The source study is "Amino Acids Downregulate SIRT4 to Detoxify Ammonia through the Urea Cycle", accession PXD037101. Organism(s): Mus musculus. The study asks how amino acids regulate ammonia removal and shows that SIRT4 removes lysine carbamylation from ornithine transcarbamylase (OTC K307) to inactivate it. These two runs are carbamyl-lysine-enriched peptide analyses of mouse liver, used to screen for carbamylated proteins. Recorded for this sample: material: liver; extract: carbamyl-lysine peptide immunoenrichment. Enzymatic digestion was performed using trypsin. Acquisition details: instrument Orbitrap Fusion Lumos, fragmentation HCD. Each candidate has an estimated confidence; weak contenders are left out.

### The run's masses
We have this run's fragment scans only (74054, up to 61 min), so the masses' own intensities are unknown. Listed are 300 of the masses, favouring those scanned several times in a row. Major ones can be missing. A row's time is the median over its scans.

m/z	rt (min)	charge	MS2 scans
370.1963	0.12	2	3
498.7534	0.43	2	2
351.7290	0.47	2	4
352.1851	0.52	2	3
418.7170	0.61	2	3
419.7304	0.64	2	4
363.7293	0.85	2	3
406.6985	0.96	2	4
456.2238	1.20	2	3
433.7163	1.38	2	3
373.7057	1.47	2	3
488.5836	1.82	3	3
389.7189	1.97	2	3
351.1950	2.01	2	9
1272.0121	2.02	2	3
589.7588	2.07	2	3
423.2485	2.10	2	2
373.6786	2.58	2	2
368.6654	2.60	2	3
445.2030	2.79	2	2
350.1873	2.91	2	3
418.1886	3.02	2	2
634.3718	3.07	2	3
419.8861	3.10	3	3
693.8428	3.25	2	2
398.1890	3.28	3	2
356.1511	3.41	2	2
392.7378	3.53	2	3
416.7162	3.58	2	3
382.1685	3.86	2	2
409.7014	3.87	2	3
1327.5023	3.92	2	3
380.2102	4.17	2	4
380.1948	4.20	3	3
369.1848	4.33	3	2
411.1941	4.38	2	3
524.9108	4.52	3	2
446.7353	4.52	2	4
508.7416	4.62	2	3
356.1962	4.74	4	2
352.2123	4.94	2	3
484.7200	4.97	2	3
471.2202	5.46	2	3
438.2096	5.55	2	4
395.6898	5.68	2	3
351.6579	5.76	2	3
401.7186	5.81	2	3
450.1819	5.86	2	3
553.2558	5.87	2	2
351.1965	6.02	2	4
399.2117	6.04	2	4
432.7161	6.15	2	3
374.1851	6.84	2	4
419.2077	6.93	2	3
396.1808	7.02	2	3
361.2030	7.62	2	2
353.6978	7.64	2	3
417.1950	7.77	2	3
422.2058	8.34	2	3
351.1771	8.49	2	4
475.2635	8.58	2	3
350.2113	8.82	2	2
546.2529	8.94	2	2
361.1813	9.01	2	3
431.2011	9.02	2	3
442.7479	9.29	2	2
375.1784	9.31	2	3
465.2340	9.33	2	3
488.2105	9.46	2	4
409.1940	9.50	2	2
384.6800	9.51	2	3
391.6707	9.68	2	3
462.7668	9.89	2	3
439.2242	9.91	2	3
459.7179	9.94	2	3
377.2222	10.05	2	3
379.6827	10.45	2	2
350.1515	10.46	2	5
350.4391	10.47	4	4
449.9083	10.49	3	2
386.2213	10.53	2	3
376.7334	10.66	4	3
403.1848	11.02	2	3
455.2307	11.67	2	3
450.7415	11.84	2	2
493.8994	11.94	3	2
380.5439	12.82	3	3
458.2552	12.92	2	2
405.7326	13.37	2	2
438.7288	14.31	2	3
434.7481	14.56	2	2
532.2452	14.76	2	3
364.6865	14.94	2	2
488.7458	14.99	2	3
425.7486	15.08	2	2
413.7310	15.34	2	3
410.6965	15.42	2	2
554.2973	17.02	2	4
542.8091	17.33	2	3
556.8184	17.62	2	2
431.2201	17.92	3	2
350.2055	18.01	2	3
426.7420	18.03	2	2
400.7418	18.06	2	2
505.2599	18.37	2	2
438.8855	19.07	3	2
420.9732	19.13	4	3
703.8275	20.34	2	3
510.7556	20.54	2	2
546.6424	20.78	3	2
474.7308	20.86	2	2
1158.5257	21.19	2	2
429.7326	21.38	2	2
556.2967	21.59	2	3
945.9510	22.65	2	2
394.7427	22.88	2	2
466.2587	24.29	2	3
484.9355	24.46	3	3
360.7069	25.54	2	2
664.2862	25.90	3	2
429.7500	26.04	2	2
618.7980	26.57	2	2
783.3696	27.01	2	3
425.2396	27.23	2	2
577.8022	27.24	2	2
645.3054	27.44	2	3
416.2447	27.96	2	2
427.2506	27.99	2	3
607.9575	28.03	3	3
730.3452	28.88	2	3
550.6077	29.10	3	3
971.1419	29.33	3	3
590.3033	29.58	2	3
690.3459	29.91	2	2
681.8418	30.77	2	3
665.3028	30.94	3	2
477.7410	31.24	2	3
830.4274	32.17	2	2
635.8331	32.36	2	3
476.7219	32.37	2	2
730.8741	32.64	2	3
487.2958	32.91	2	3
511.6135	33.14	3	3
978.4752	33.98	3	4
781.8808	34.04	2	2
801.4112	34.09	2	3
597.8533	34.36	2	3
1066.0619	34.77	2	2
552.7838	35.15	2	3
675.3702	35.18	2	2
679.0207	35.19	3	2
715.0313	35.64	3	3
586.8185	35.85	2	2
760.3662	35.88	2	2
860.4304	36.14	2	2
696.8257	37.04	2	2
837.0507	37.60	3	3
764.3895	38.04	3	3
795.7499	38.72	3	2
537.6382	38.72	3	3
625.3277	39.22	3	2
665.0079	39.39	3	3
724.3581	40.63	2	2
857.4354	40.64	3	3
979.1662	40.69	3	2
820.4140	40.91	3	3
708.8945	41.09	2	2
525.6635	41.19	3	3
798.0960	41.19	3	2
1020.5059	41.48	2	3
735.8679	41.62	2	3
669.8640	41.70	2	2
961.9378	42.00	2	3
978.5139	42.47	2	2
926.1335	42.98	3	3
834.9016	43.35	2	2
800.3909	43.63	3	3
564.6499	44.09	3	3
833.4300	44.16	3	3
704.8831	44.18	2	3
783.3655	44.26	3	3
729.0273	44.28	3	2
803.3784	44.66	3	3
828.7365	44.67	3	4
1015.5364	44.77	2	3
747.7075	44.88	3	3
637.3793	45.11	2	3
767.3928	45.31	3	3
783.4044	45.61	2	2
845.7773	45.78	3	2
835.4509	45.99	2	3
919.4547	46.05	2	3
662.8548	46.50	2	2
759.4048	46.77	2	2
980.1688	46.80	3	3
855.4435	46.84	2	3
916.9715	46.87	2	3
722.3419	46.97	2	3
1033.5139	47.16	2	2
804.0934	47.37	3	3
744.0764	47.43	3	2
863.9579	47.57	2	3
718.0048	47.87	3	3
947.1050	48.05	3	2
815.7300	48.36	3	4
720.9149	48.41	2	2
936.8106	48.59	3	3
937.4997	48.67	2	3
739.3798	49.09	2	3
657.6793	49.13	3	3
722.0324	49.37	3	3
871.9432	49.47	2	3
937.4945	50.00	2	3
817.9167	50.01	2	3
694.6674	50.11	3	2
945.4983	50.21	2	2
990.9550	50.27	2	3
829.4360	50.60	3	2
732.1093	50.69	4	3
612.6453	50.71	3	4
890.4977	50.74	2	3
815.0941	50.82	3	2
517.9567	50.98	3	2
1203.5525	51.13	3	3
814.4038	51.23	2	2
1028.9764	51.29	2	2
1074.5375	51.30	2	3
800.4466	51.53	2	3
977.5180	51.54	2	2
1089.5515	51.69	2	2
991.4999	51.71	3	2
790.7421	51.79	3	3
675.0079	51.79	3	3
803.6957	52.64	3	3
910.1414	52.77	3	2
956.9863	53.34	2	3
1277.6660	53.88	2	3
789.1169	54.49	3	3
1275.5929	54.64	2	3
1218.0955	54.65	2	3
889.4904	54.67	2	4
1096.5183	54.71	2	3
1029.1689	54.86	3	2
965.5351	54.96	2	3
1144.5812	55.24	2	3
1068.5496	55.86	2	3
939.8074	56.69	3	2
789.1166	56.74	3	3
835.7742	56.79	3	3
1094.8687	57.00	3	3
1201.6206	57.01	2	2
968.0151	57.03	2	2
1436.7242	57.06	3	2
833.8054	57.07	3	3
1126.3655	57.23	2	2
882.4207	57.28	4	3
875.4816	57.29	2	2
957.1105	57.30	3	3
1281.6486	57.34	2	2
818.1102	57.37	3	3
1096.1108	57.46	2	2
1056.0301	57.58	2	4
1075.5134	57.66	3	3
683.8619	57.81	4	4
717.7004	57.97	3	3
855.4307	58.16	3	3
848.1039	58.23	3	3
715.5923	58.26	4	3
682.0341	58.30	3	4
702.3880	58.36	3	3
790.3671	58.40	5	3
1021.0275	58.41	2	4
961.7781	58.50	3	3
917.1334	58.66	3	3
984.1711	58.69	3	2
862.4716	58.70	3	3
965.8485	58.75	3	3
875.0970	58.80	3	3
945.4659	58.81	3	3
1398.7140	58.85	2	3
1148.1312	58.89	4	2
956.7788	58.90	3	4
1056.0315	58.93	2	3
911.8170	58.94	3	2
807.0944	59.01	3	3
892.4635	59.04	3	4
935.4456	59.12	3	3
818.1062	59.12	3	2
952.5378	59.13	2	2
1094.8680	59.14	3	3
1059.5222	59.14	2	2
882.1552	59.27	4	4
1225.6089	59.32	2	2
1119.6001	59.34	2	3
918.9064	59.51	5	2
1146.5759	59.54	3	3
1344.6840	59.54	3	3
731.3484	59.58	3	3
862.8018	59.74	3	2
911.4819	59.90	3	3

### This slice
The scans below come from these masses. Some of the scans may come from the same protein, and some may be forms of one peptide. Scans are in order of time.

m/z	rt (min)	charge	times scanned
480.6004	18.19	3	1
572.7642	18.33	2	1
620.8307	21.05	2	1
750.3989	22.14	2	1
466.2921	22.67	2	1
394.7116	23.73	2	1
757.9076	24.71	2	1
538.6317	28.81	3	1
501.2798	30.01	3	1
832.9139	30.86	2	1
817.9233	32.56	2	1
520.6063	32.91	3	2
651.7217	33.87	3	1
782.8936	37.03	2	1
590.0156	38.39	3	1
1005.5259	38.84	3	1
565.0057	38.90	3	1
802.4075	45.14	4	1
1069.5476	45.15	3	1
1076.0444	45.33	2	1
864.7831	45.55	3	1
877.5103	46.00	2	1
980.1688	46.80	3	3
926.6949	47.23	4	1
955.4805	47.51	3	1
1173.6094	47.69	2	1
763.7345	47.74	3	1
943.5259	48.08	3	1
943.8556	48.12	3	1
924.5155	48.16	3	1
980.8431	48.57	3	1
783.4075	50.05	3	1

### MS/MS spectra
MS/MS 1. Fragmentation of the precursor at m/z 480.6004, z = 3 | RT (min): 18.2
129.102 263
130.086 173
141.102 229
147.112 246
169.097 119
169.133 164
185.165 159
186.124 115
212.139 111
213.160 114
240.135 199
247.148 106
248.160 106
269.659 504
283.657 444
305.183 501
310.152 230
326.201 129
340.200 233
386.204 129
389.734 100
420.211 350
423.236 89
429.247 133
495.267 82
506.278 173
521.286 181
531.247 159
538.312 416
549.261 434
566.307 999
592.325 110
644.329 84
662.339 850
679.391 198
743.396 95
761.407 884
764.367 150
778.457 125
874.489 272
Sequence: AK(+57.02)TAHIVLEDGTK, 0.60; or (+57.02)-AKTAHIVLEDGTK, 0.15; or other, 0.25
These differ only in where the modification sits.
Fragment annotation (best match): 566.31 b5 | 761.41 y7 | 662.34 y6 | 305.18 y3 | 283.66 b5++ | 538.31 a5 | 420.21 y4 | 874.49 y8 | 129.10 y1-H2O | 147.11 y1 | 340.20 b6++ | 310.15 TAH internal | 240.14 b2-NH3 | 679.39 b6 | 506.28 y9++ | 130.09 y1-NH3 | 531.25 y5-H2O | 185.17 IV-CO internal | 429.25 b4 | 778.46 b7 | 213.16 IV internal | 592.33 y11++ | 248.16 y2 | 389.73 b7++ | 743.40 y7-H2O | 423.24 TAHI internal | 644.33 y6-H2O | 495.27 K(+57.02)TAH internal

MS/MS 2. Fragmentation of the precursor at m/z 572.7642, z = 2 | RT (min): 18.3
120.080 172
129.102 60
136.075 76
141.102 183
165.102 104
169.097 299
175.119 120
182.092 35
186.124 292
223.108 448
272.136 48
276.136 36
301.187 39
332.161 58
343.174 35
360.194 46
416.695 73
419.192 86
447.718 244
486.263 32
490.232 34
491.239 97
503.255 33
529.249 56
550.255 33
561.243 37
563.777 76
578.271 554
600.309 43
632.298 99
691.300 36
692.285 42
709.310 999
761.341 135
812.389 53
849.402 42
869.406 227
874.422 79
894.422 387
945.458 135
Sequence: SYK(+57.02)MSMANR, 0.90
Fragment annotation: 709.31 y6 | 578.27 y5 | 223.11 a2 | 894.42 y7 | 447.72 y7++ | 175.12 y1 | 491.24 y4 | 419.19 b3-NH3 | 136.08 imm(Y) | 529.25 y8++ | 272.14 y2-NH3 | 360.19 y3 | 692.29 y6-NH3 | 561.24 y5-NH3 | 691.30 y6-H2O | 343.17 y3-NH3

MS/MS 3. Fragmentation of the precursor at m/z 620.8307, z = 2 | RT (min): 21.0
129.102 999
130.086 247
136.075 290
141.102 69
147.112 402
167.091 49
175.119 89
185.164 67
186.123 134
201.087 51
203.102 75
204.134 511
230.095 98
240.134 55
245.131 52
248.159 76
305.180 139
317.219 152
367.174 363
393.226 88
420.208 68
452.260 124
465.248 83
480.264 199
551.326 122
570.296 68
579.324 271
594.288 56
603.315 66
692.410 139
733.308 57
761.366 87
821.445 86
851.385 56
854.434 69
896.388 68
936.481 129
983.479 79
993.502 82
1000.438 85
Sequence: TAH(+57.02)IVLEDGTK, 0.65; or (+57.02)-TAHIVLEDGTK, 0.10; or other, 0.25
These differ only in where the modification sits.
Fragment annotation (best match): 129.10 y1-H2O | 147.11 y1 | 367.17 b3 | 579.32 b5 | 130.09 y1-NH3 | 480.26 b4 | 305.18 y3 | 692.41 b6 | 936.48 b8 | 452.26 a4 | 551.33 a5 | 821.45 b7 | 993.50 b9 | 248.16 y2 | 420.21 y4 | 570.30 y10++

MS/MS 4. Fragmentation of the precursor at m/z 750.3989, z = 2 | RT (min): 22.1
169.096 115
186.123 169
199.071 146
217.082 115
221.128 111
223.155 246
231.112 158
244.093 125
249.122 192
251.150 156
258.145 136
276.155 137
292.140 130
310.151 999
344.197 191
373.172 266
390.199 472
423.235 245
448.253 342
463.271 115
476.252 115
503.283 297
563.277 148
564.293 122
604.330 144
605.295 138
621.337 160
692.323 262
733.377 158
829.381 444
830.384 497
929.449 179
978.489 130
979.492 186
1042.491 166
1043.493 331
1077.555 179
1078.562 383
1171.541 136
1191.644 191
Sequence: TAHIVLEDGTK(+57.02)MK, 0.25; or TAHIVLEDGTKMK(+57.02), 0.10; or other, 0.65
These differ only in where the modification sits.
Fragment annotation (best match): 310.15 b3 | 423.24 b4 | 1077.56 y9 | 621.34 y5 | 292.14 b3-H2O | 978.49 y8 | 463.27 y3

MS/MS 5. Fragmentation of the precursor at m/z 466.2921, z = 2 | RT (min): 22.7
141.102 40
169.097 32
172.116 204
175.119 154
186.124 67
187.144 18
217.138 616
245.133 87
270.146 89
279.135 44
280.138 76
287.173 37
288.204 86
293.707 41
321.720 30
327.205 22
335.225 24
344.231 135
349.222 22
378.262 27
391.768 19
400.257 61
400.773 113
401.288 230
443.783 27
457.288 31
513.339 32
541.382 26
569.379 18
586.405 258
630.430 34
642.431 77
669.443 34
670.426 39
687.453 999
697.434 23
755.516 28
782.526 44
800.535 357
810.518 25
Sequence: MLTK(+57.02)IIR, 0.90
Fragment annotation: 687.45 y5 | 217.14 a2 | 800.54 y6 | 586.41 y4 | 401.29 y3 | 175.12 y1 | 344.23 y5++ | 400.77 y6++ | 245.13 b2 | 288.20 y2 | 400.26 LTK(+57.02) internal | 782.53 y6-H2O | 293.71 y4++ | 670.43 y5-NH3 | 287.17 TK(+57.02) internal | 669.44 y5-H2O | 513.34 LTK(+57.02)I internal | 457.29 precursor-H2O++ | 335.23 y5-H2O++ | 391.77 y6-H2O++ | 569.38 y4-NH3

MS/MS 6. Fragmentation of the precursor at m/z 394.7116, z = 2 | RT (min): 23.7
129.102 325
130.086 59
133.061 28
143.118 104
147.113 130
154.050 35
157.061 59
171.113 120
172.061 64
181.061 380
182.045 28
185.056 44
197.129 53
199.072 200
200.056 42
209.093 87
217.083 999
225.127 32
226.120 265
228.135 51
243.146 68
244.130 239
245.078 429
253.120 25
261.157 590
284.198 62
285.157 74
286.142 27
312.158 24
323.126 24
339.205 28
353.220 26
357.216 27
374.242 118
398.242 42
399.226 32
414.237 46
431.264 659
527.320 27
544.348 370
Sequence: DELGLNK, 0.99
Fragment annotation: 217.08 a2 | 431.26 y4 | 261.16 y2 | 245.08 b2 | 544.35 y5 | 129.10 y1-H2O | 244.13 y2-NH3 | 147.11 y1 | 171.11 LG internal | 374.24 y3 | 143.12 LG-CO internal | 285.16 GLN internal | 243.15 y2-H2O | 284.20 LGL internal | 130.09 y1-NH3 | 228.14 LN internal | 414.24 y4-NH3 | 398.24 LGLN internal | 357.22 y3-NH3 | 527.32 y5-NH3

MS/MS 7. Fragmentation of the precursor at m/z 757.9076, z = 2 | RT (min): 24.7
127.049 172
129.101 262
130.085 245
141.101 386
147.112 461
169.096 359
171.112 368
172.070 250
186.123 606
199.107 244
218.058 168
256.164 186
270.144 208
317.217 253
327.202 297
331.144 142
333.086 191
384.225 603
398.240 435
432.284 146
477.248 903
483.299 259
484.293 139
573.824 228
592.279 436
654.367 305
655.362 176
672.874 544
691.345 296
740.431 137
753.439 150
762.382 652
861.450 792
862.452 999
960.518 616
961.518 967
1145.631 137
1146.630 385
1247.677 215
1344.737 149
Sequence: GNPTK(+57.02)VVAVDC(+57.02)GIK, 0.90
Fragment annotation: 477.25 y4 | 861.45 y8 | 762.38 y7 | 960.52 y9 | 384.23 PTK(+57.02) internal | 147.11 y1 | 592.28 y5 | 654.37 b6 | 691.35 y6 | 129.10 y1-H2O | 317.22 y3 | 172.07 b2 | 130.09 y1-NH3 | 333.09 DC(+57.02)G internal | 331.14 C(+57.02)GI internal | 1145.63 y10

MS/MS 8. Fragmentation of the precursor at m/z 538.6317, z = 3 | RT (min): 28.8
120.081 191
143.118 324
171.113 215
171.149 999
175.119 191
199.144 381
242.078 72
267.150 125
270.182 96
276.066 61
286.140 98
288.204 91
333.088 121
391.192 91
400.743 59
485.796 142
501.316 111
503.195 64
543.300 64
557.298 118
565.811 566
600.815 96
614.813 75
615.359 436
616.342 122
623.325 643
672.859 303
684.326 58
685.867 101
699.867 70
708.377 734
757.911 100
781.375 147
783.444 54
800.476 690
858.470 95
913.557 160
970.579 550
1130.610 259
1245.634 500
Sequence: VVAVDC(+57.02)GIK(+57.02)NNVIR, 0.90
Fragment annotation: 171.15 a2 | 708.38 y12++ | 800.48 y6 | 623.33 y10++ | 565.81 y9++ | 970.58 y8 | 1245.63 y10 | 615.36 y5 | 199.14 b2 | 143.12 VA-CO internal | 672.86 y11++ | 1130.61 y9 | 171.11 VA internal | 175.12 y1 | 913.56 y7 | 485.80 y8++ | 333.09 DC(+57.02)G internal | 557.30 b10++ | 501.32 y4 | 757.91 y13++ | 286.14 AVD internal | 270.18 b3 | 288.20 y2 | 614.81 y10-NH3++ | 699.87 y12-NH3++ | 276.07 DC(+57.02) internal | 400.74 y6++ | 783.44 y6-NH3

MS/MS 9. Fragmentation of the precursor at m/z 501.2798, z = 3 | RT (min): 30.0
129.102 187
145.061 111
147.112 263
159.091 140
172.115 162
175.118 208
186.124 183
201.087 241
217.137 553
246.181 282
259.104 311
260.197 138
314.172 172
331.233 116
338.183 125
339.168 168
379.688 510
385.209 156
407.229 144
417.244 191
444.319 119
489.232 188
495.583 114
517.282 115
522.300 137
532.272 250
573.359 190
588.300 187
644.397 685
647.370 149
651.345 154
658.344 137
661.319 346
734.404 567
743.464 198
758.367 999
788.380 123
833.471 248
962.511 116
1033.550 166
Sequence: QNLIAEVSTK(+57.02)DVK, 0.70; or other, 0.30
Fragment annotation: 734.40 y6 | 246.18 y2 | 147.11 y1 | 833.47 y7 | 417.24 y7++ | 489.23 STK(+57.02)D internal | 129.10 y1-H2O | 314.17 IAE internal | 339.17 b3-NH3 | 1033.55 y9 | 651.35 b6-H2O | 647.37 y5 | 522.30 b5-H2O | 338.18 b3-H2O | 962.51 y8 | 517.28 y9++

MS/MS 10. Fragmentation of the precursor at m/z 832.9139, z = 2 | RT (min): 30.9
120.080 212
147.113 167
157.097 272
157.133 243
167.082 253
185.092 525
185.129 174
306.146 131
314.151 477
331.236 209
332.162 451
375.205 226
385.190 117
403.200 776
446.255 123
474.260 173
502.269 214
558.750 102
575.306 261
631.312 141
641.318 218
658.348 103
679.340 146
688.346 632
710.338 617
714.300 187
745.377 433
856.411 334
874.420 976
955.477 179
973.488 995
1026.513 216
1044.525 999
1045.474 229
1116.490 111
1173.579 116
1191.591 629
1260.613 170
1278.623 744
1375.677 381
Sequence: IAPSFAVESM(+57.02)EDALK, 0.15; or IAPSFAVE(+57.02)SMEDALK, 0.10; or (+57.02)-IAPSFAVESMEDALK, 0.10; or other, 0.65
These differ only in where the modification sits.
Fragment annotation (best match): 1278.62 y11-H2O | 575.31 y5 | 157.13 a2 | 120.08 imm(F) | 331.24 y3 | 185.13 b2 | 147.11 y1 | 446.26 y4

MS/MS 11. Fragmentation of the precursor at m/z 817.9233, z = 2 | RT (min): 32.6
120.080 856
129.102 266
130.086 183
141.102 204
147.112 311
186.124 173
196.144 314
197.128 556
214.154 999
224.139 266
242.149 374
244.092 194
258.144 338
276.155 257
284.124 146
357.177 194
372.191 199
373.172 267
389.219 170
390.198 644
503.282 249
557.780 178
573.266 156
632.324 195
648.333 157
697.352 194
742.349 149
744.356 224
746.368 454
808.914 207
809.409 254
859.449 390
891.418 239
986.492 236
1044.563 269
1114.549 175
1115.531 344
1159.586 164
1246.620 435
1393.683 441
Sequence: QLFSDK(+57.02)LNEINEK, 0.75; or other, 0.25
Fragment annotation: 214.15 a2 | 120.08 imm(F) | 390.20 y3 | 746.37 y6 | 1393.68 y11 | 1246.62 y10 | 859.45 y7 | 242.15 b2 | 1115.53 b9-NH3 | 258.14 y2-H2O | 147.11 y1 | 1044.56 y8 | 373.17 y3-NH3 | 129.10 y1-H2O | 224.14 b2-H2O | 276.16 y2 | 809.41 precursor-NH3++ | 503.28 y4 | 986.49 b8-NH3 | 808.91 precursor-H2O++ | 372.19 b3-NH3 | 632.32 y5 | 697.35 y11++ | 357.18 LNE internal | 244.09 NE internal | 130.09 y1-NH3 | 557.78 b9-H2O++ | 1114.55 b9-H2O | 389.22 b3 | 1159.59 y9 | 573.27 b5-H2O

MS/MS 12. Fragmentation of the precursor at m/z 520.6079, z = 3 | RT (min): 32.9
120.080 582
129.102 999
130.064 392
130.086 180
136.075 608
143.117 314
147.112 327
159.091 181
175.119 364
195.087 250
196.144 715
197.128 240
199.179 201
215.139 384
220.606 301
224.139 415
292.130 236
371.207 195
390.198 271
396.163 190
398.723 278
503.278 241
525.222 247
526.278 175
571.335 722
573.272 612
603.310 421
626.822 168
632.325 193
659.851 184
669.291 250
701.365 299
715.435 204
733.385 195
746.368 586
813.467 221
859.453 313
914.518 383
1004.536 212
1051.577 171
Sequence: QLFSD(-18.01)KLNEINEK, 0.45; or QLFS(-18.01)DKLNEINEK, 0.40; or other, 0.15
These differ only in where the modification sits.
Fragment annotation (best match): 129.10 y1-H2O | 573.27 b5 | 746.37 y6 | 120.08 imm(F) | 224.14 b2-H2O | 147.11 y1 | 859.45 y7 | 701.37 b6 | 398.72 b7-H2O++ | 390.20 y3 | 503.28 y4 | 371.21 b3-H2O | 632.33 y5 | 130.09 y1-NH3

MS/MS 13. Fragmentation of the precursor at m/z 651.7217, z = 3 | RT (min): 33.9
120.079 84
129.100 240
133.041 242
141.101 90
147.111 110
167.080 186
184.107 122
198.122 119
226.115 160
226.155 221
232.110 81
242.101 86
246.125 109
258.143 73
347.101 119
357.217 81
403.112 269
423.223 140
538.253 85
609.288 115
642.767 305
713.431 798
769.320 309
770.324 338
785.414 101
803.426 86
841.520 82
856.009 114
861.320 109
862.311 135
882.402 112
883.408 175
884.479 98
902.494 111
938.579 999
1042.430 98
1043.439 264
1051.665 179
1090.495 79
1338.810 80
Sequence: GK(+57.02)GTTITSVLPKPALVASR, 0.35; or other, 0.65
Fragment annotation: 938.58 y9 | 713.43 y7 | 1051.67 y10 | 226.12 b2-NH3 | 856.01 y17++ | 902.49 b9 | 785.41 b8-H2O | 884.48 b9-H2O | 803.43 b8 | 841.52 y8 | 357.22 y7++ | 1338.81 y13 | 258.14 VAS internal

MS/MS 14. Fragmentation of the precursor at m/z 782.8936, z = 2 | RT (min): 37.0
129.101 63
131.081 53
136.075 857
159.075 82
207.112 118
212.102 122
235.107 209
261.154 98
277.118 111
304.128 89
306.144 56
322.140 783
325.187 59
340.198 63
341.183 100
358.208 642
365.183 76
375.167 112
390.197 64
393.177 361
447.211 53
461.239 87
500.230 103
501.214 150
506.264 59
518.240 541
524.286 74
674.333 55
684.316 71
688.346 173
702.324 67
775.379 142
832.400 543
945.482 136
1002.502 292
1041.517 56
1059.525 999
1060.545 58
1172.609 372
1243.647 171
Sequence: SAYALGGLGSGIC(+57.02)PNK, 0.99
Fragment annotation: 1059.53 y11 | 136.08 imm(Y) | 322.14 b3 | 358.21 y3 | 832.40 y8 | 518.24 y4 | 1172.61 y12 | 393.18 b4 | 1002.50 y10 | 235.11 AY internal | 688.35 y6 | 1243.65 y13 | 501.21 y4-NH3 | 775.38 y7 | 945.48 y9 | 212.10 PN internal | 207.11 AY-CO internal | 375.17 b4-H2O | 500.23 y4-H2O | 341.18 y3-NH3 | 261.15 y2 | 304.13 b3-H2O | 159.08 b2 | 365.18 a4 | 129.10 y1-H2O | 340.20 y3-H2O | 506.26 b5 | 1041.52 y11-H2O | 306.14 AYA internal | 131.08 a2

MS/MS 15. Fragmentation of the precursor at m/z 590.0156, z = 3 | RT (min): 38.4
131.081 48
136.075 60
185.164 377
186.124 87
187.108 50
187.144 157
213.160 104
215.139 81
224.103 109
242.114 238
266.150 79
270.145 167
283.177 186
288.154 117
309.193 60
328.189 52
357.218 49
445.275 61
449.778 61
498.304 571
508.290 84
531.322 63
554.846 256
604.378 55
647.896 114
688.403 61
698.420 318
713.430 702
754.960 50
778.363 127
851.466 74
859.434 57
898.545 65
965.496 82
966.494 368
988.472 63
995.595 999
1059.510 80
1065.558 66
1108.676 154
Sequence: GTTITSVLPK(+57.02)PALVASR, 0.90
Fragment annotation: 995.60 y9 | 713.43 y7 | 498.30 y9++ | 185.16 VL-CO internal | 698.42 y13++ | 554.85 y10++ | 242.11 b3-H2O | 283.18 PK(+57.02) internal | 270.15 TSV-H2O internal | 187.14 TI-CO internal | 1108.68 y10 | 288.15 TSV internal | 647.90 y12++ | 213.16 VL internal | 215.14 TI internal | 898.55 y8 | 449.78 y8++ | 604.38 y11++ | 187.11 SV internal | 754.96 y14++ | 357.22 y7++ | 131.08 a2

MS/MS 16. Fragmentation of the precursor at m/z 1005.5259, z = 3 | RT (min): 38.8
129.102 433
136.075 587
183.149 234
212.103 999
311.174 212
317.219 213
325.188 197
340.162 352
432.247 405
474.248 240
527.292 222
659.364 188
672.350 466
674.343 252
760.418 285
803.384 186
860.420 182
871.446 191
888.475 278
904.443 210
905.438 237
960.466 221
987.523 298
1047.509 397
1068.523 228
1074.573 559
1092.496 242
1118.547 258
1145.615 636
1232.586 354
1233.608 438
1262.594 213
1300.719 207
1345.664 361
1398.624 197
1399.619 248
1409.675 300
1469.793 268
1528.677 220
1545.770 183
Sequence: AMK(+57.02)EENVKTVLMNPNIASVQTNEVGLK, 0.15; or AMKEENVK(+57.02)TVLMNPNIASVQTNEVGLK, 0.15; or other, 0.70
These differ only in where the modification sits.
Fragment annotation (best match): 1145.62 y11 | 1074.57 y10 | 129.10 y1-H2O | 760.42 y7 | 888.48 y8 | 1469.79 y14 | 317.22 y3 | 325.19 PNI internal | 871.45 y8-NH3 | 659.36 y6 | 1545.77 b13

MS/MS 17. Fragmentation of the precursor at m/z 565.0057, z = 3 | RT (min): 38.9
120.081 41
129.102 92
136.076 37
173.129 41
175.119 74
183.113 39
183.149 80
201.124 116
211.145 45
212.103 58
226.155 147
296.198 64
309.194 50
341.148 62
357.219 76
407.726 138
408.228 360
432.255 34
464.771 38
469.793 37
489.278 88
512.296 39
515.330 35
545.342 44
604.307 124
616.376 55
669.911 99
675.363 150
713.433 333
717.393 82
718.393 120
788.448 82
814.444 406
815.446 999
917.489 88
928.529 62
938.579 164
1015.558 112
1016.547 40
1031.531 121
Sequence: GT(-18.01)TITSVLPKPALVASR, 0.20; or GTT(-18.01)ITSVLPKPALVASR, 0.15; or other, 0.65
These differ only in where the modification sits.
Fragment annotation (best match): 713.43 y7 | 938.58 y9 | 669.91 y13++ | 357.22 y7++ | 175.12 y1 | 616.38 y6 | 545.34 y5 | 469.79 y9++ | 432.26 y4

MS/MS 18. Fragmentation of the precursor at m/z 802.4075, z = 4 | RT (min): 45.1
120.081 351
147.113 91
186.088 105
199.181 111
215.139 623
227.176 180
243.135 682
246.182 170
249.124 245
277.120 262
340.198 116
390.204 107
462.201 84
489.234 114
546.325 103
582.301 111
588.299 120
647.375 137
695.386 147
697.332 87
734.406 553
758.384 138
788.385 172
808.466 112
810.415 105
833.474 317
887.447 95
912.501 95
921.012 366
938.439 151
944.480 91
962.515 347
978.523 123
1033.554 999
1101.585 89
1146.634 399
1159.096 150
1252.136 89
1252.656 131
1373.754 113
Sequence: IEFEGQSVDFVDPNKQNLIAEVSTK(+57.02)DVK, 0.75; or other, 0.25
Fragment annotation: 1033.55 y9 | 243.14 b2 | 215.14 a2 | 734.41 y6 | 1146.63 y10 | 921.01 y16++ | 120.08 imm(F) | 962.52 y8 | 833.47 y7 | 277.12 EF internal | 249.12 EF-CO internal | 227.18 LI internal | 246.18 y2 | 1159.10 y20++ | 695.39 PNKQNL internal | 647.38 y5 | 978.52 y17++ | 340.20 PNK internal | 489.23 STK(+57.02)D internal | 1373.75 y12 | 199.18 LI-CO internal | 582.30 PNKQN internal | 390.20 b3 | 186.09 GQ internal | 546.33 y4 | 912.50 y16-NH3++ | 147.11 y1 | 1101.59 y19++ | 462.20 FEGQ internal

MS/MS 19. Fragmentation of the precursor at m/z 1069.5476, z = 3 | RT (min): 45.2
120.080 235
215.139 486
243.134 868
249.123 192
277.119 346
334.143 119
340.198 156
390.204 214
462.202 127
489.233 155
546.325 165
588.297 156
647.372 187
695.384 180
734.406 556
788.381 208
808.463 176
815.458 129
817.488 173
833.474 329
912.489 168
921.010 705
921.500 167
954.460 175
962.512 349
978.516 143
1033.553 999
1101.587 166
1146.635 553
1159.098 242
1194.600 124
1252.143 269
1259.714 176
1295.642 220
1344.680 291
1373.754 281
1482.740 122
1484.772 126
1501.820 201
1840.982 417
Sequence: IEFEGQSVDFVDPNKQNLIAEVSTK(+57.02)DVK, 0.65; or other, 0.35
Fragment annotation: 1033.55 y9 | 243.13 b2 | 921.01 y16++ | 734.41 y6 | 1146.64 y10 | 215.14 a2 | 1840.98 y16 | 962.51 y8 | 277.12 EF internal | 833.47 y7 | 1344.68 y24++ | 1373.75 y12 | 1252.14 y22++ | 1159.10 y20++ | 120.08 imm(F) | 390.20 b3 | 1501.82 y13 | 249.12 EF-CO internal | 647.37 y5 | 695.38 PNKQNL internal | 1259.71 y11 | 912.49 y16-NH3++ | 1101.59 y19++ | 546.33 y4 | 340.20 PNK internal | 978.52 y17++ | 815.46 y14++ | 1484.77 y13-NH3 | 1482.74 y26++

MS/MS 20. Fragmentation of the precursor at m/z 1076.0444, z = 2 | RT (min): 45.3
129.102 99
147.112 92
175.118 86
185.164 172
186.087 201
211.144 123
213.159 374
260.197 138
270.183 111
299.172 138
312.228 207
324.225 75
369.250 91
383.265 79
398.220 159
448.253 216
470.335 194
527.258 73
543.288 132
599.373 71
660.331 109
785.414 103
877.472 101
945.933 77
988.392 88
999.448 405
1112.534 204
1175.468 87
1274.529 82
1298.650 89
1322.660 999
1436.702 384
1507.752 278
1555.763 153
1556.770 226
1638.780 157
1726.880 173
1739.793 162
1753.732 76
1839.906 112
Sequence: GQILTMANPIIGN(-17.03)GGAPDTTAR, 0.70; or other, 0.30
Fragment annotation: 1322.66 y14 | 999.45 y11 | 1436.70 y15 | 1507.75 y16 | 448.25 y4 | 1112.53 y12 | 186.09 b2 | 1638.78 y17 | 299.17 b3 | 211.14 PI internal | 660.33 y6 | 175.12 y1 | 324.23 PII internal

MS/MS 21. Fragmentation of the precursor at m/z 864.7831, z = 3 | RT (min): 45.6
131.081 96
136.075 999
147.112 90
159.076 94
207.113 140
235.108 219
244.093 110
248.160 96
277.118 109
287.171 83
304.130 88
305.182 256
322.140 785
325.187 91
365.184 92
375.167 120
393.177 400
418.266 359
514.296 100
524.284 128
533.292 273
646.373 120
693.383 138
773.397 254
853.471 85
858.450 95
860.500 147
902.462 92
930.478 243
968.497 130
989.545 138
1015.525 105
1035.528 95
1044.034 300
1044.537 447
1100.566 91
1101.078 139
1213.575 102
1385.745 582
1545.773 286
Relative to scan 14, the neutral mass is about 1027.55 Da heavier. The peaks in common include scan 14's b2, b3 and b4. Shifted by that mass: scan 14's y3 to 1385.75 (y12 here), y4 to 1545.77 (y13 here).
Sequence: SAYALGGLGSGIC(+57.02)PNK(+57.02)ETLIDLGTK, 0.70; or other, 0.30
Fragment annotation: 136.08 imm(Y) | 322.14 b3 | 1385.75 y12 | 1044.54 y20++ M+1 | 393.18 b4 | 418.27 y4 | 1044.03 y20++ | 1545.77 y13 | 533.29 y5 | 305.18 y3 | 773.40 y13++ | 930.48 y17++ | 235.11 AY internal | 860.50 y8 | 207.11 AY-CO internal | 989.55 y9 | 693.38 y12++ | 646.37 y6 | 375.17 b4-H2O | 1015.53 y19++ | 248.16 y2 | 131.08 a2 | 1035.53 y20-NH3++ | 858.45 y15++ | 159.08 b2 | 365.18 a4 | 1100.57 y21++ | 147.11 y1 | 304.13 b3-H2O | 287.17 y3-H2O

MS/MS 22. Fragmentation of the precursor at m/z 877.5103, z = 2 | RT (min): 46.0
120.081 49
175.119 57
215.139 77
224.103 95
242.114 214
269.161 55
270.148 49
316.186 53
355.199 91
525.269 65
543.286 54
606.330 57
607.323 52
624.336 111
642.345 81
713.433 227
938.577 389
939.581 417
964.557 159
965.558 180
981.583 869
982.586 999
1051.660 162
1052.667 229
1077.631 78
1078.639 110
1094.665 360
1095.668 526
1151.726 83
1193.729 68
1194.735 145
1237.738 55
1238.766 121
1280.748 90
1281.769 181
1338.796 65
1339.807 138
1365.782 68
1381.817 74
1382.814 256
Sequence: GTTITSVLPK(+43.01)PALVASR, 0.40; or other, 0.60
Fragment annotation: 982.59 y9 M+1 | 981.58 y9 | 1094.67 y10 | 713.43 y7 | 242.11 b3-H2O | 965.56 y9-NH3 M+1 | 964.56 y9-NH3 | 355.20 b4-H2O | 642.35 b7-H2O | 1077.63 y10-NH3 | 1381.82 y13 | 1193.73 y11 | 175.12 y1 | 316.19 TTI internal

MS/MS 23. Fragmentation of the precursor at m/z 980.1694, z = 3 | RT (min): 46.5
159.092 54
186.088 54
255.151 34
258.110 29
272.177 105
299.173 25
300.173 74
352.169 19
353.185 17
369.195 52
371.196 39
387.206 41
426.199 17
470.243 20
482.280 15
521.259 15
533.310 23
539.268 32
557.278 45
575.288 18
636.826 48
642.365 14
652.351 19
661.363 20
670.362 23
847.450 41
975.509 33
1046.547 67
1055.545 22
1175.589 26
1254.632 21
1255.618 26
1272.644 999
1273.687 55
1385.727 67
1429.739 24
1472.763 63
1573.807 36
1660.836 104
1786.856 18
Sequence: GQILTMANPIIGN(+0.98)GGAPDTTARDELGLNK, 0.50; or other, 0.50
Fragment annotation: 1046.55 y21-H2O++ | 186.09 b2 | 1255.62 y25-NH3++ | 299.17 b3 | 1429.74 y13 | 1055.55 y21++ | 1254.63 b25++ | 1786.86 y18

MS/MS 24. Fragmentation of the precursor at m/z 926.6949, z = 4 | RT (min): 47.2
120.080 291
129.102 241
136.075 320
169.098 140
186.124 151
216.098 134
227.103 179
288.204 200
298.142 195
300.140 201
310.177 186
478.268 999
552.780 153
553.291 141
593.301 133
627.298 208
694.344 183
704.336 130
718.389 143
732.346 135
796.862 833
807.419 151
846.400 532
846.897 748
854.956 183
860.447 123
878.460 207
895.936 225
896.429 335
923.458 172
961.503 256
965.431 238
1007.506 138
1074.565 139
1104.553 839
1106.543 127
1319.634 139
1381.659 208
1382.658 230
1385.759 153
Sequence: MK(+57.02)GYSFGHPSSVAGEVVFNTGLGGYPEALTDPAYK, 0.30; or other, 0.70
Fragment annotation: 478.27 y4 | 1104.55 y10 | 796.86 b15++ | 846.90 b16++ M+1 | 846.40 b16++ | 136.08 imm(Y) | 120.08 imm(F) | 129.10 y1-H2O | 965.43 b8 | 1382.66 y13 M+1 | 895.94 b17++ | 1381.66 y13 | 627.30 PEALTD internal | 878.46 y8 | 300.14 b2-NH3 | 298.14 PEA internal | 310.18 y2 | 694.34 y6 | 227.10 PE internal | 552.78 y10++ | 807.42 y7 | 169.10 PA internal | 1007.51 y9 | 732.35 b14++ | 216.10 NT internal | 593.30 y5 | 860.45 y8-H2O

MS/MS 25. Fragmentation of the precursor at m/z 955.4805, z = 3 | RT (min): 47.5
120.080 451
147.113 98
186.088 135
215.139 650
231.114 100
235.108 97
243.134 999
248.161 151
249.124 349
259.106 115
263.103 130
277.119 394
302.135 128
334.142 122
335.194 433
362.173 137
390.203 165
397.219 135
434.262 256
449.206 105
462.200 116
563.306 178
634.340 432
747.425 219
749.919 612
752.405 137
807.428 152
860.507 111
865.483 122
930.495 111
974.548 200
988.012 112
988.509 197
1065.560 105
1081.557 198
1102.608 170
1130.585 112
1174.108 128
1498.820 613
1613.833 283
Sequence: IEFEGQSVDFVDPNK(+57.02)QNLIAEVSTK, 0.70; or other, 0.30
Fragment annotation: 243.13 b2 | 215.14 a2 | 1498.82 y13 | 749.92 y13++ | 120.08 imm(F) | 335.19 y3 | 634.34 y6 | 277.12 EF internal | 249.12 EF-CO internal | 1613.83 y14 | 434.26 y4 | 747.43 y7 | 974.55 y9 | 988.51 y17++ M+1 | 563.31 y5 | 1102.61 y10 | 390.20 b3 | 807.43 y14++ | 248.16 y2 | 752.41 PNK(+57.02)QNL internal | 362.17 VDF internal | 186.09 GQ internal | 397.22 PNK(+57.02) internal | 263.10 DF internal | 302.14 SVD internal | 334.14 FEG internal | 462.20 FEGQ internal | 259.11 EF-H2O internal | 988.01 y17++ | 860.51 y8 | 930.50 y16++ | 449.21 SVDF internal | 147.11 y1 | 235.11 DF-CO internal

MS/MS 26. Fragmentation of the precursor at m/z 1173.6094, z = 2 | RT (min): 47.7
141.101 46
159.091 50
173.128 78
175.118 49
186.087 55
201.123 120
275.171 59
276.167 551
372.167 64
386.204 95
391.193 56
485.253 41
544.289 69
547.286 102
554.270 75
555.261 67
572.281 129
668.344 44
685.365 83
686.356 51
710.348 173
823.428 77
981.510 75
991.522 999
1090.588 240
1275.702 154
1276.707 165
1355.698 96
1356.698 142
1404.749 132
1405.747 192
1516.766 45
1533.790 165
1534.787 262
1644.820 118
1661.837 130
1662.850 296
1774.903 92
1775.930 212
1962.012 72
Sequence: SLGQWLQEEK(+57.02)VPAIYGVDTR, 0.90
Fragment annotation: 991.52 y9 | 276.17 y2 | 1534.79 y13 M+1 | 1090.59 y10 | 1405.75 y12 M+1 | 710.35 y6 | 1533.79 y13 | 1276.71 y11 M+1 | 1275.70 y11 | 1356.70 b11 M+1 | 1404.75 y12 | 1661.84 y14 | 572.28 b5 | 201.12 b2 | 1644.82 y14-NH3 | 547.29 y5 | 1355.70 b11 | 386.20 b4 | 685.37 b6 | 173.13 a2 | 823.43 y7 | 554.27 b5-H2O | 544.29 a5 | 555.26 b5-NH3 | 372.17 GQW internal | 391.19 y3 | 186.09 GQ internal | 159.09 imm(W) | 175.12 y1 | 1516.77 y13-NH3 | 668.34 b6-NH3 | 485.25 LGQW internal

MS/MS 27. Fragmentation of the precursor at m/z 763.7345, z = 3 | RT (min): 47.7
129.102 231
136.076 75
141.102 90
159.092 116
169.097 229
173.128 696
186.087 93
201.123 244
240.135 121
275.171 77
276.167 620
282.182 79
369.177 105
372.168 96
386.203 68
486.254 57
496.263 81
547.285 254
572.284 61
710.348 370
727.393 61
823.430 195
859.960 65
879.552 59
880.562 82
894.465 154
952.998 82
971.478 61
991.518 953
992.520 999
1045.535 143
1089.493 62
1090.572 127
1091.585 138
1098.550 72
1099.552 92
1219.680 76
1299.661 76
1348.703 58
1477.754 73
Relative to scan 26, this peptide measures about 57.02 Da lighter. Recurring here: scan 26's b2, b4, b5, y2, y5, y6, y7 and y9.
Sequence: SLGQWLQEEKVPAIYGVDTR, 0.99
Fragment annotation: 992.52 y9 M+1 | 991.52 y9 | 173.13 a2 | 276.17 y2 | 710.35 y6 | 547.29 y5 | 201.12 b2 | 169.10 PA internal | 823.43 y7 | 894.47 y8 | 240.14 b3-H2O | 159.09 imm(W) | 369.18 b4-NH3 | 372.17 GQW internal | 186.09 GQ internal | 141.10 PA-CO internal | 496.26 y9++ | 282.18 PAI internal | 136.08 imm(Y) | 386.20 b4 | 572.28 b5 | 486.25 EEKV internal

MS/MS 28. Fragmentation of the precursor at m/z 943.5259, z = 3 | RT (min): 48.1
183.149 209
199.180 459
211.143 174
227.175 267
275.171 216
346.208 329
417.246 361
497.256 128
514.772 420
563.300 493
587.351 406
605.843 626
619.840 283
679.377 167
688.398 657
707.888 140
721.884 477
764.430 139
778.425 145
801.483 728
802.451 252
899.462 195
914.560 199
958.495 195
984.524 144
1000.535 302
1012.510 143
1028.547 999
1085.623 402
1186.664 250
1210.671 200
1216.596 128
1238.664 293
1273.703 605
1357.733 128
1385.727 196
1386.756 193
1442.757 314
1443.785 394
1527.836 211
Sequence: ILESDRK(+57.02)EPLFGISTGNIITGLAAGAK, 0.70; or other, 0.30
Fragment annotation: 1028.55 b8 | 801.48 y9 | 688.40 y8 | 1273.70 y14 | 563.30 b9++ | 721.88 b12++ | 199.18 a2 | 514.77 b8++ | 587.35 y7 | 1085.62 y12 | 417.25 y5 | 346.21 y4 | 1442.76 b12 | 1000.54 a8 | 1238.66 b10 | 619.84 b10++ | 227.18 b2 | 1186.66 y13 | 275.17 y3 | 183.15 PL-CO internal | 1210.67 a10 | 914.56 y10 | 1385.73 b11 | 211.14 PL internal | 778.43 b13++

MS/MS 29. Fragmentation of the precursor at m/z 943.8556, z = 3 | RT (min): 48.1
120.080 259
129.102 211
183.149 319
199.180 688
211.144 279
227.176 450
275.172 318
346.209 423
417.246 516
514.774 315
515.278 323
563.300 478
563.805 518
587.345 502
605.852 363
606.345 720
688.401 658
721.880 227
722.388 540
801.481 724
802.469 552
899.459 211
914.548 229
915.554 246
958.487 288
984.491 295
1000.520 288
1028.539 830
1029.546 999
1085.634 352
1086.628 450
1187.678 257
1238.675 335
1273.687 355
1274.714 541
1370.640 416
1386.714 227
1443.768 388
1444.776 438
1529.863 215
Sequence: ILESDRK(+58.01)EPLFGISTGNIITGLAAGAK, 0.35; or other, 0.65
Fragment annotation: 801.48 y9 | 199.18 a2 | 688.40 y8 | 722.39 b12++ | 417.25 y5 | 587.35 y7 | 227.18 b2 | 1086.63 y12 M+1 | 1444.78 b12 M+1 | 346.21 y4 | 1443.77 b12 | 1273.69 y14 | 1085.63 y12 | 275.17 y3 | 958.49 b17++ | 120.08 imm(F) | 1386.71 b11 | 129.10 y1-H2O

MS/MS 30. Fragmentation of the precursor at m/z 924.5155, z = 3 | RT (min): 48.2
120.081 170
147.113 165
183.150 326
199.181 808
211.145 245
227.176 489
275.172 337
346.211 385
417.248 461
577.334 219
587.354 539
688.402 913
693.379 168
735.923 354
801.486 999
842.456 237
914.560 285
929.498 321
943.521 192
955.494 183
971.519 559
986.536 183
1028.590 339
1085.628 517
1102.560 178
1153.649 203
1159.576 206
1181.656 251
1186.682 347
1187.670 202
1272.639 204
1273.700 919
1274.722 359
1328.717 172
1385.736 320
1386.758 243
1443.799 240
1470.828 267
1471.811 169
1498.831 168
Sequence: ILESDRKEPLFGISTGNIITGLAAGAK, 0.99
Fragment annotation: 801.49 y9 | 1273.70 y14 | 688.40 y8 | 199.18 a2 | 971.52 b8 | 587.35 y7 | 1085.63 y12 | 227.18 b2 | 417.25 y5 | 346.21 y4 | 1186.68 y13 | 275.17 y3 | 183.15 PL-CO internal | 929.50 b17++ | 1385.74 b12 | 914.56 y10 | 1470.83 a13 | 1181.66 b10 | 211.15 PL internal | 943.52 a8 | 1328.72 b11 | 120.08 imm(F) | 1498.83 b13 | 693.38 b12++ | 147.11 y1

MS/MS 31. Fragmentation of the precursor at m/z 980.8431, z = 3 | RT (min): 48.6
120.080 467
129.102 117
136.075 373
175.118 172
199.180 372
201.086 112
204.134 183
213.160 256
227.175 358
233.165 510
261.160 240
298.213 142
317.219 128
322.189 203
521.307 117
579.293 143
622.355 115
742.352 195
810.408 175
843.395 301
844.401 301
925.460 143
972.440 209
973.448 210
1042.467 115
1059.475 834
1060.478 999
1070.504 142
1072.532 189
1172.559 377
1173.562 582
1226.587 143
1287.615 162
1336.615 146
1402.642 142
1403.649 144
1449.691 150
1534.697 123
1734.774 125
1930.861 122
Sequence: VLILGSGGLSIGQAGEFDYSGSQAVK(+57.02)AMK, 0.20; or VLILGSGGLSIGQAGEFDYSGSQAVKAMK(+57.02), 0.05; or other, 0.75
These differ only in where the modification sits.
Fragment annotation (best match): 120.08 imm(F) | 136.08 imm(Y) | 213.16 b2 | 1930.86 y18 | 129.10 y1-H2O

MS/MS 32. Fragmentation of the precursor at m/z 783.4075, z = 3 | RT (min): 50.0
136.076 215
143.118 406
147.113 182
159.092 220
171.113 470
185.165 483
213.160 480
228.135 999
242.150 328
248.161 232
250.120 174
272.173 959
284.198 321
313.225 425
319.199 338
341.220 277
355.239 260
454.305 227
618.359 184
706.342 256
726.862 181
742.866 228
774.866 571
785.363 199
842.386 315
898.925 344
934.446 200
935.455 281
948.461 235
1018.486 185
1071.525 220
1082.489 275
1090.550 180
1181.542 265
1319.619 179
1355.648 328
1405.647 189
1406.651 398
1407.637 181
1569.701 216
Sequence: VAGLLVLNYSNDYNH(+57.02)WLATK, 0.35; or other, 0.65
Fragment annotation: 228.14 b3 | 171.11 b2 | 313.23 a4 | 143.12 a2 | 319.20 y3 | 242.15 AGL internal | 284.20 GLL internal | 341.22 b4 | 248.16 y2 | 454.31 b5 | 1071.53 y8-H2O | 159.09 imm(W) | 136.08 imm(Y) | 1405.65 y11 | 618.36 y5 | 147.11 y1

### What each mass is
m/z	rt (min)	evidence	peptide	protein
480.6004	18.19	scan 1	AK(+57.02)TAHIVLEDGTK (uncertain)	Cps1, if the peptide is right
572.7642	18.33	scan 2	SYK(+57.02)MSMANR	Cps1
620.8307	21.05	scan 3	TAH(+57.02)IVLEDGTK (uncertain)	Cps1, if the peptide is right
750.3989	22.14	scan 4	TAHIVLEDGTK(+57.02)MK (only a guess)	Cps1, if the peptide is right
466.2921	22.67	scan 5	MLTK(+57.02)IIR	Cps1
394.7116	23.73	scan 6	DELGLNK	Cps1
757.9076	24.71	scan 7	GNPTK(+57.02)VVAVDC(+57.02)GIK	Cps1
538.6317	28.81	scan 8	VVAVDC(+57.02)GIK(+57.02)NNVIR	Cps1
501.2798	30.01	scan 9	QNLIAEVSTK(+57.02)DVK (uncertain)	Cps1, if the peptide is right
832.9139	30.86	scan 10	IAPSFAVESM(+57.02)EDALK (only a guess)	Cps1, if the peptide is right
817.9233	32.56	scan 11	QLFSDK(+57.02)LNEINEK (uncertain)	Cps1, if the peptide is right
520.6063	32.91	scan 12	QLFSD(-18.01)KLNEINEK (site uncertain)	Cps1
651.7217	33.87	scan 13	GK(+57.02)GTTITSVLPKPALVASR (only a guess)	Cps1, if the peptide is right
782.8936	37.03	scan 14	SAYALGGLGSGIC(+57.02)PNK	Cps1
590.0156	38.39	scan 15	GTTITSVLPK(+57.02)PALVASR	Cps1
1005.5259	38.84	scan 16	AMK(+57.02)EENVKTVLMNPNIASVQTNEVGLK (only a guess)	Cps1, if the peptide is right
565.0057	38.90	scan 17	GT(-18.01)TITSVLPKPALVASR (only a guess)	Cps1, if the peptide is right
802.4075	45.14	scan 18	IEFEGQSVDFVDPNKQNLIAEVSTK(+57.02)DVK (uncertain)	Cps1, if the peptide is right
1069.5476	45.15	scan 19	IEFEGQSVDFVDPNKQNLIAEVSTK(+57.02)DVK (uncertain)	Cps1, if the peptide is right
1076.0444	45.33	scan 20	GQILTMANPIIGN(-17.03)GGAPDTTAR (uncertain)	Cps1, if the peptide is right
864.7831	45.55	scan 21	SAYALGGLGSGIC(+57.02)PNK(+57.02)ETLIDLGTK (uncertain)	Cps1, if the peptide is right
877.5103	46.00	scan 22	GTTITSVLPK(+43.01)PALVASR (only a guess)	Cps1, if the peptide is right
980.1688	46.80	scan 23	GQILTMANPIIGN(+0.98)GGAPDTTARDELGLNK (uncertain)	Cps1, if the peptide is right
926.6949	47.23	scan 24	MK(+57.02)GYSFGHPSSVAGEVVFNTGLGGYPEALTDPAYK (only a guess)	Cps1, if the peptide is right
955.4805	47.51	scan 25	IEFEGQSVDFVDPNK(+57.02)QNLIAEVSTK (uncertain)	Cps1, if the peptide is right
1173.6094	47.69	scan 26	SLGQWLQEEK(+57.02)VPAIYGVDTR	Cps1
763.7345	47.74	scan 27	SLGQWLQEEKVPAIYGVDTR	Cps1
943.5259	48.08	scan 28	ILESDRK(+57.02)EPLFGISTGNIITGLAAGAK (uncertain)	Cps1, if the peptide is right
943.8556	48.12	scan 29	ILESDRK(+58.01)EPLFGISTGNIITGLAAGAK (only a guess)	Cps1, if the peptide is right
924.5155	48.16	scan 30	ILESDRKEPLFGISTGNIITGLAAGAK	Cps1
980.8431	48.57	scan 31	VLILGSGGLSIGQAGEFDYSGSQAVK(+57.02)AMK (only a guess)	Cps1, if the peptide is right
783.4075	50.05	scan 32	VAGLLVLNYSNDYNH(+57.02)WLATK (only a guess)	Cps1, if the peptide is right

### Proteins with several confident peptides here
- Scans 2, 5, 6, 7, 8, 12, 14, 15, 26, 27 and 30: 10 peptides of Carbamoyl-phosphate synthase [ammonia], mitochondrial (Cps1, Q8C196). These scans cover residues 113-119, 148-174, 215-233, 281-316, 403-419, 548-560 and 588-603 of its 1500 residues. Scans 1, 3, 4, 9, 10, 11, 13, 16, 17, 18, 19, 20, 21, 22, 23, 24, 25, 28, 29, 31 and 32 may belong here too.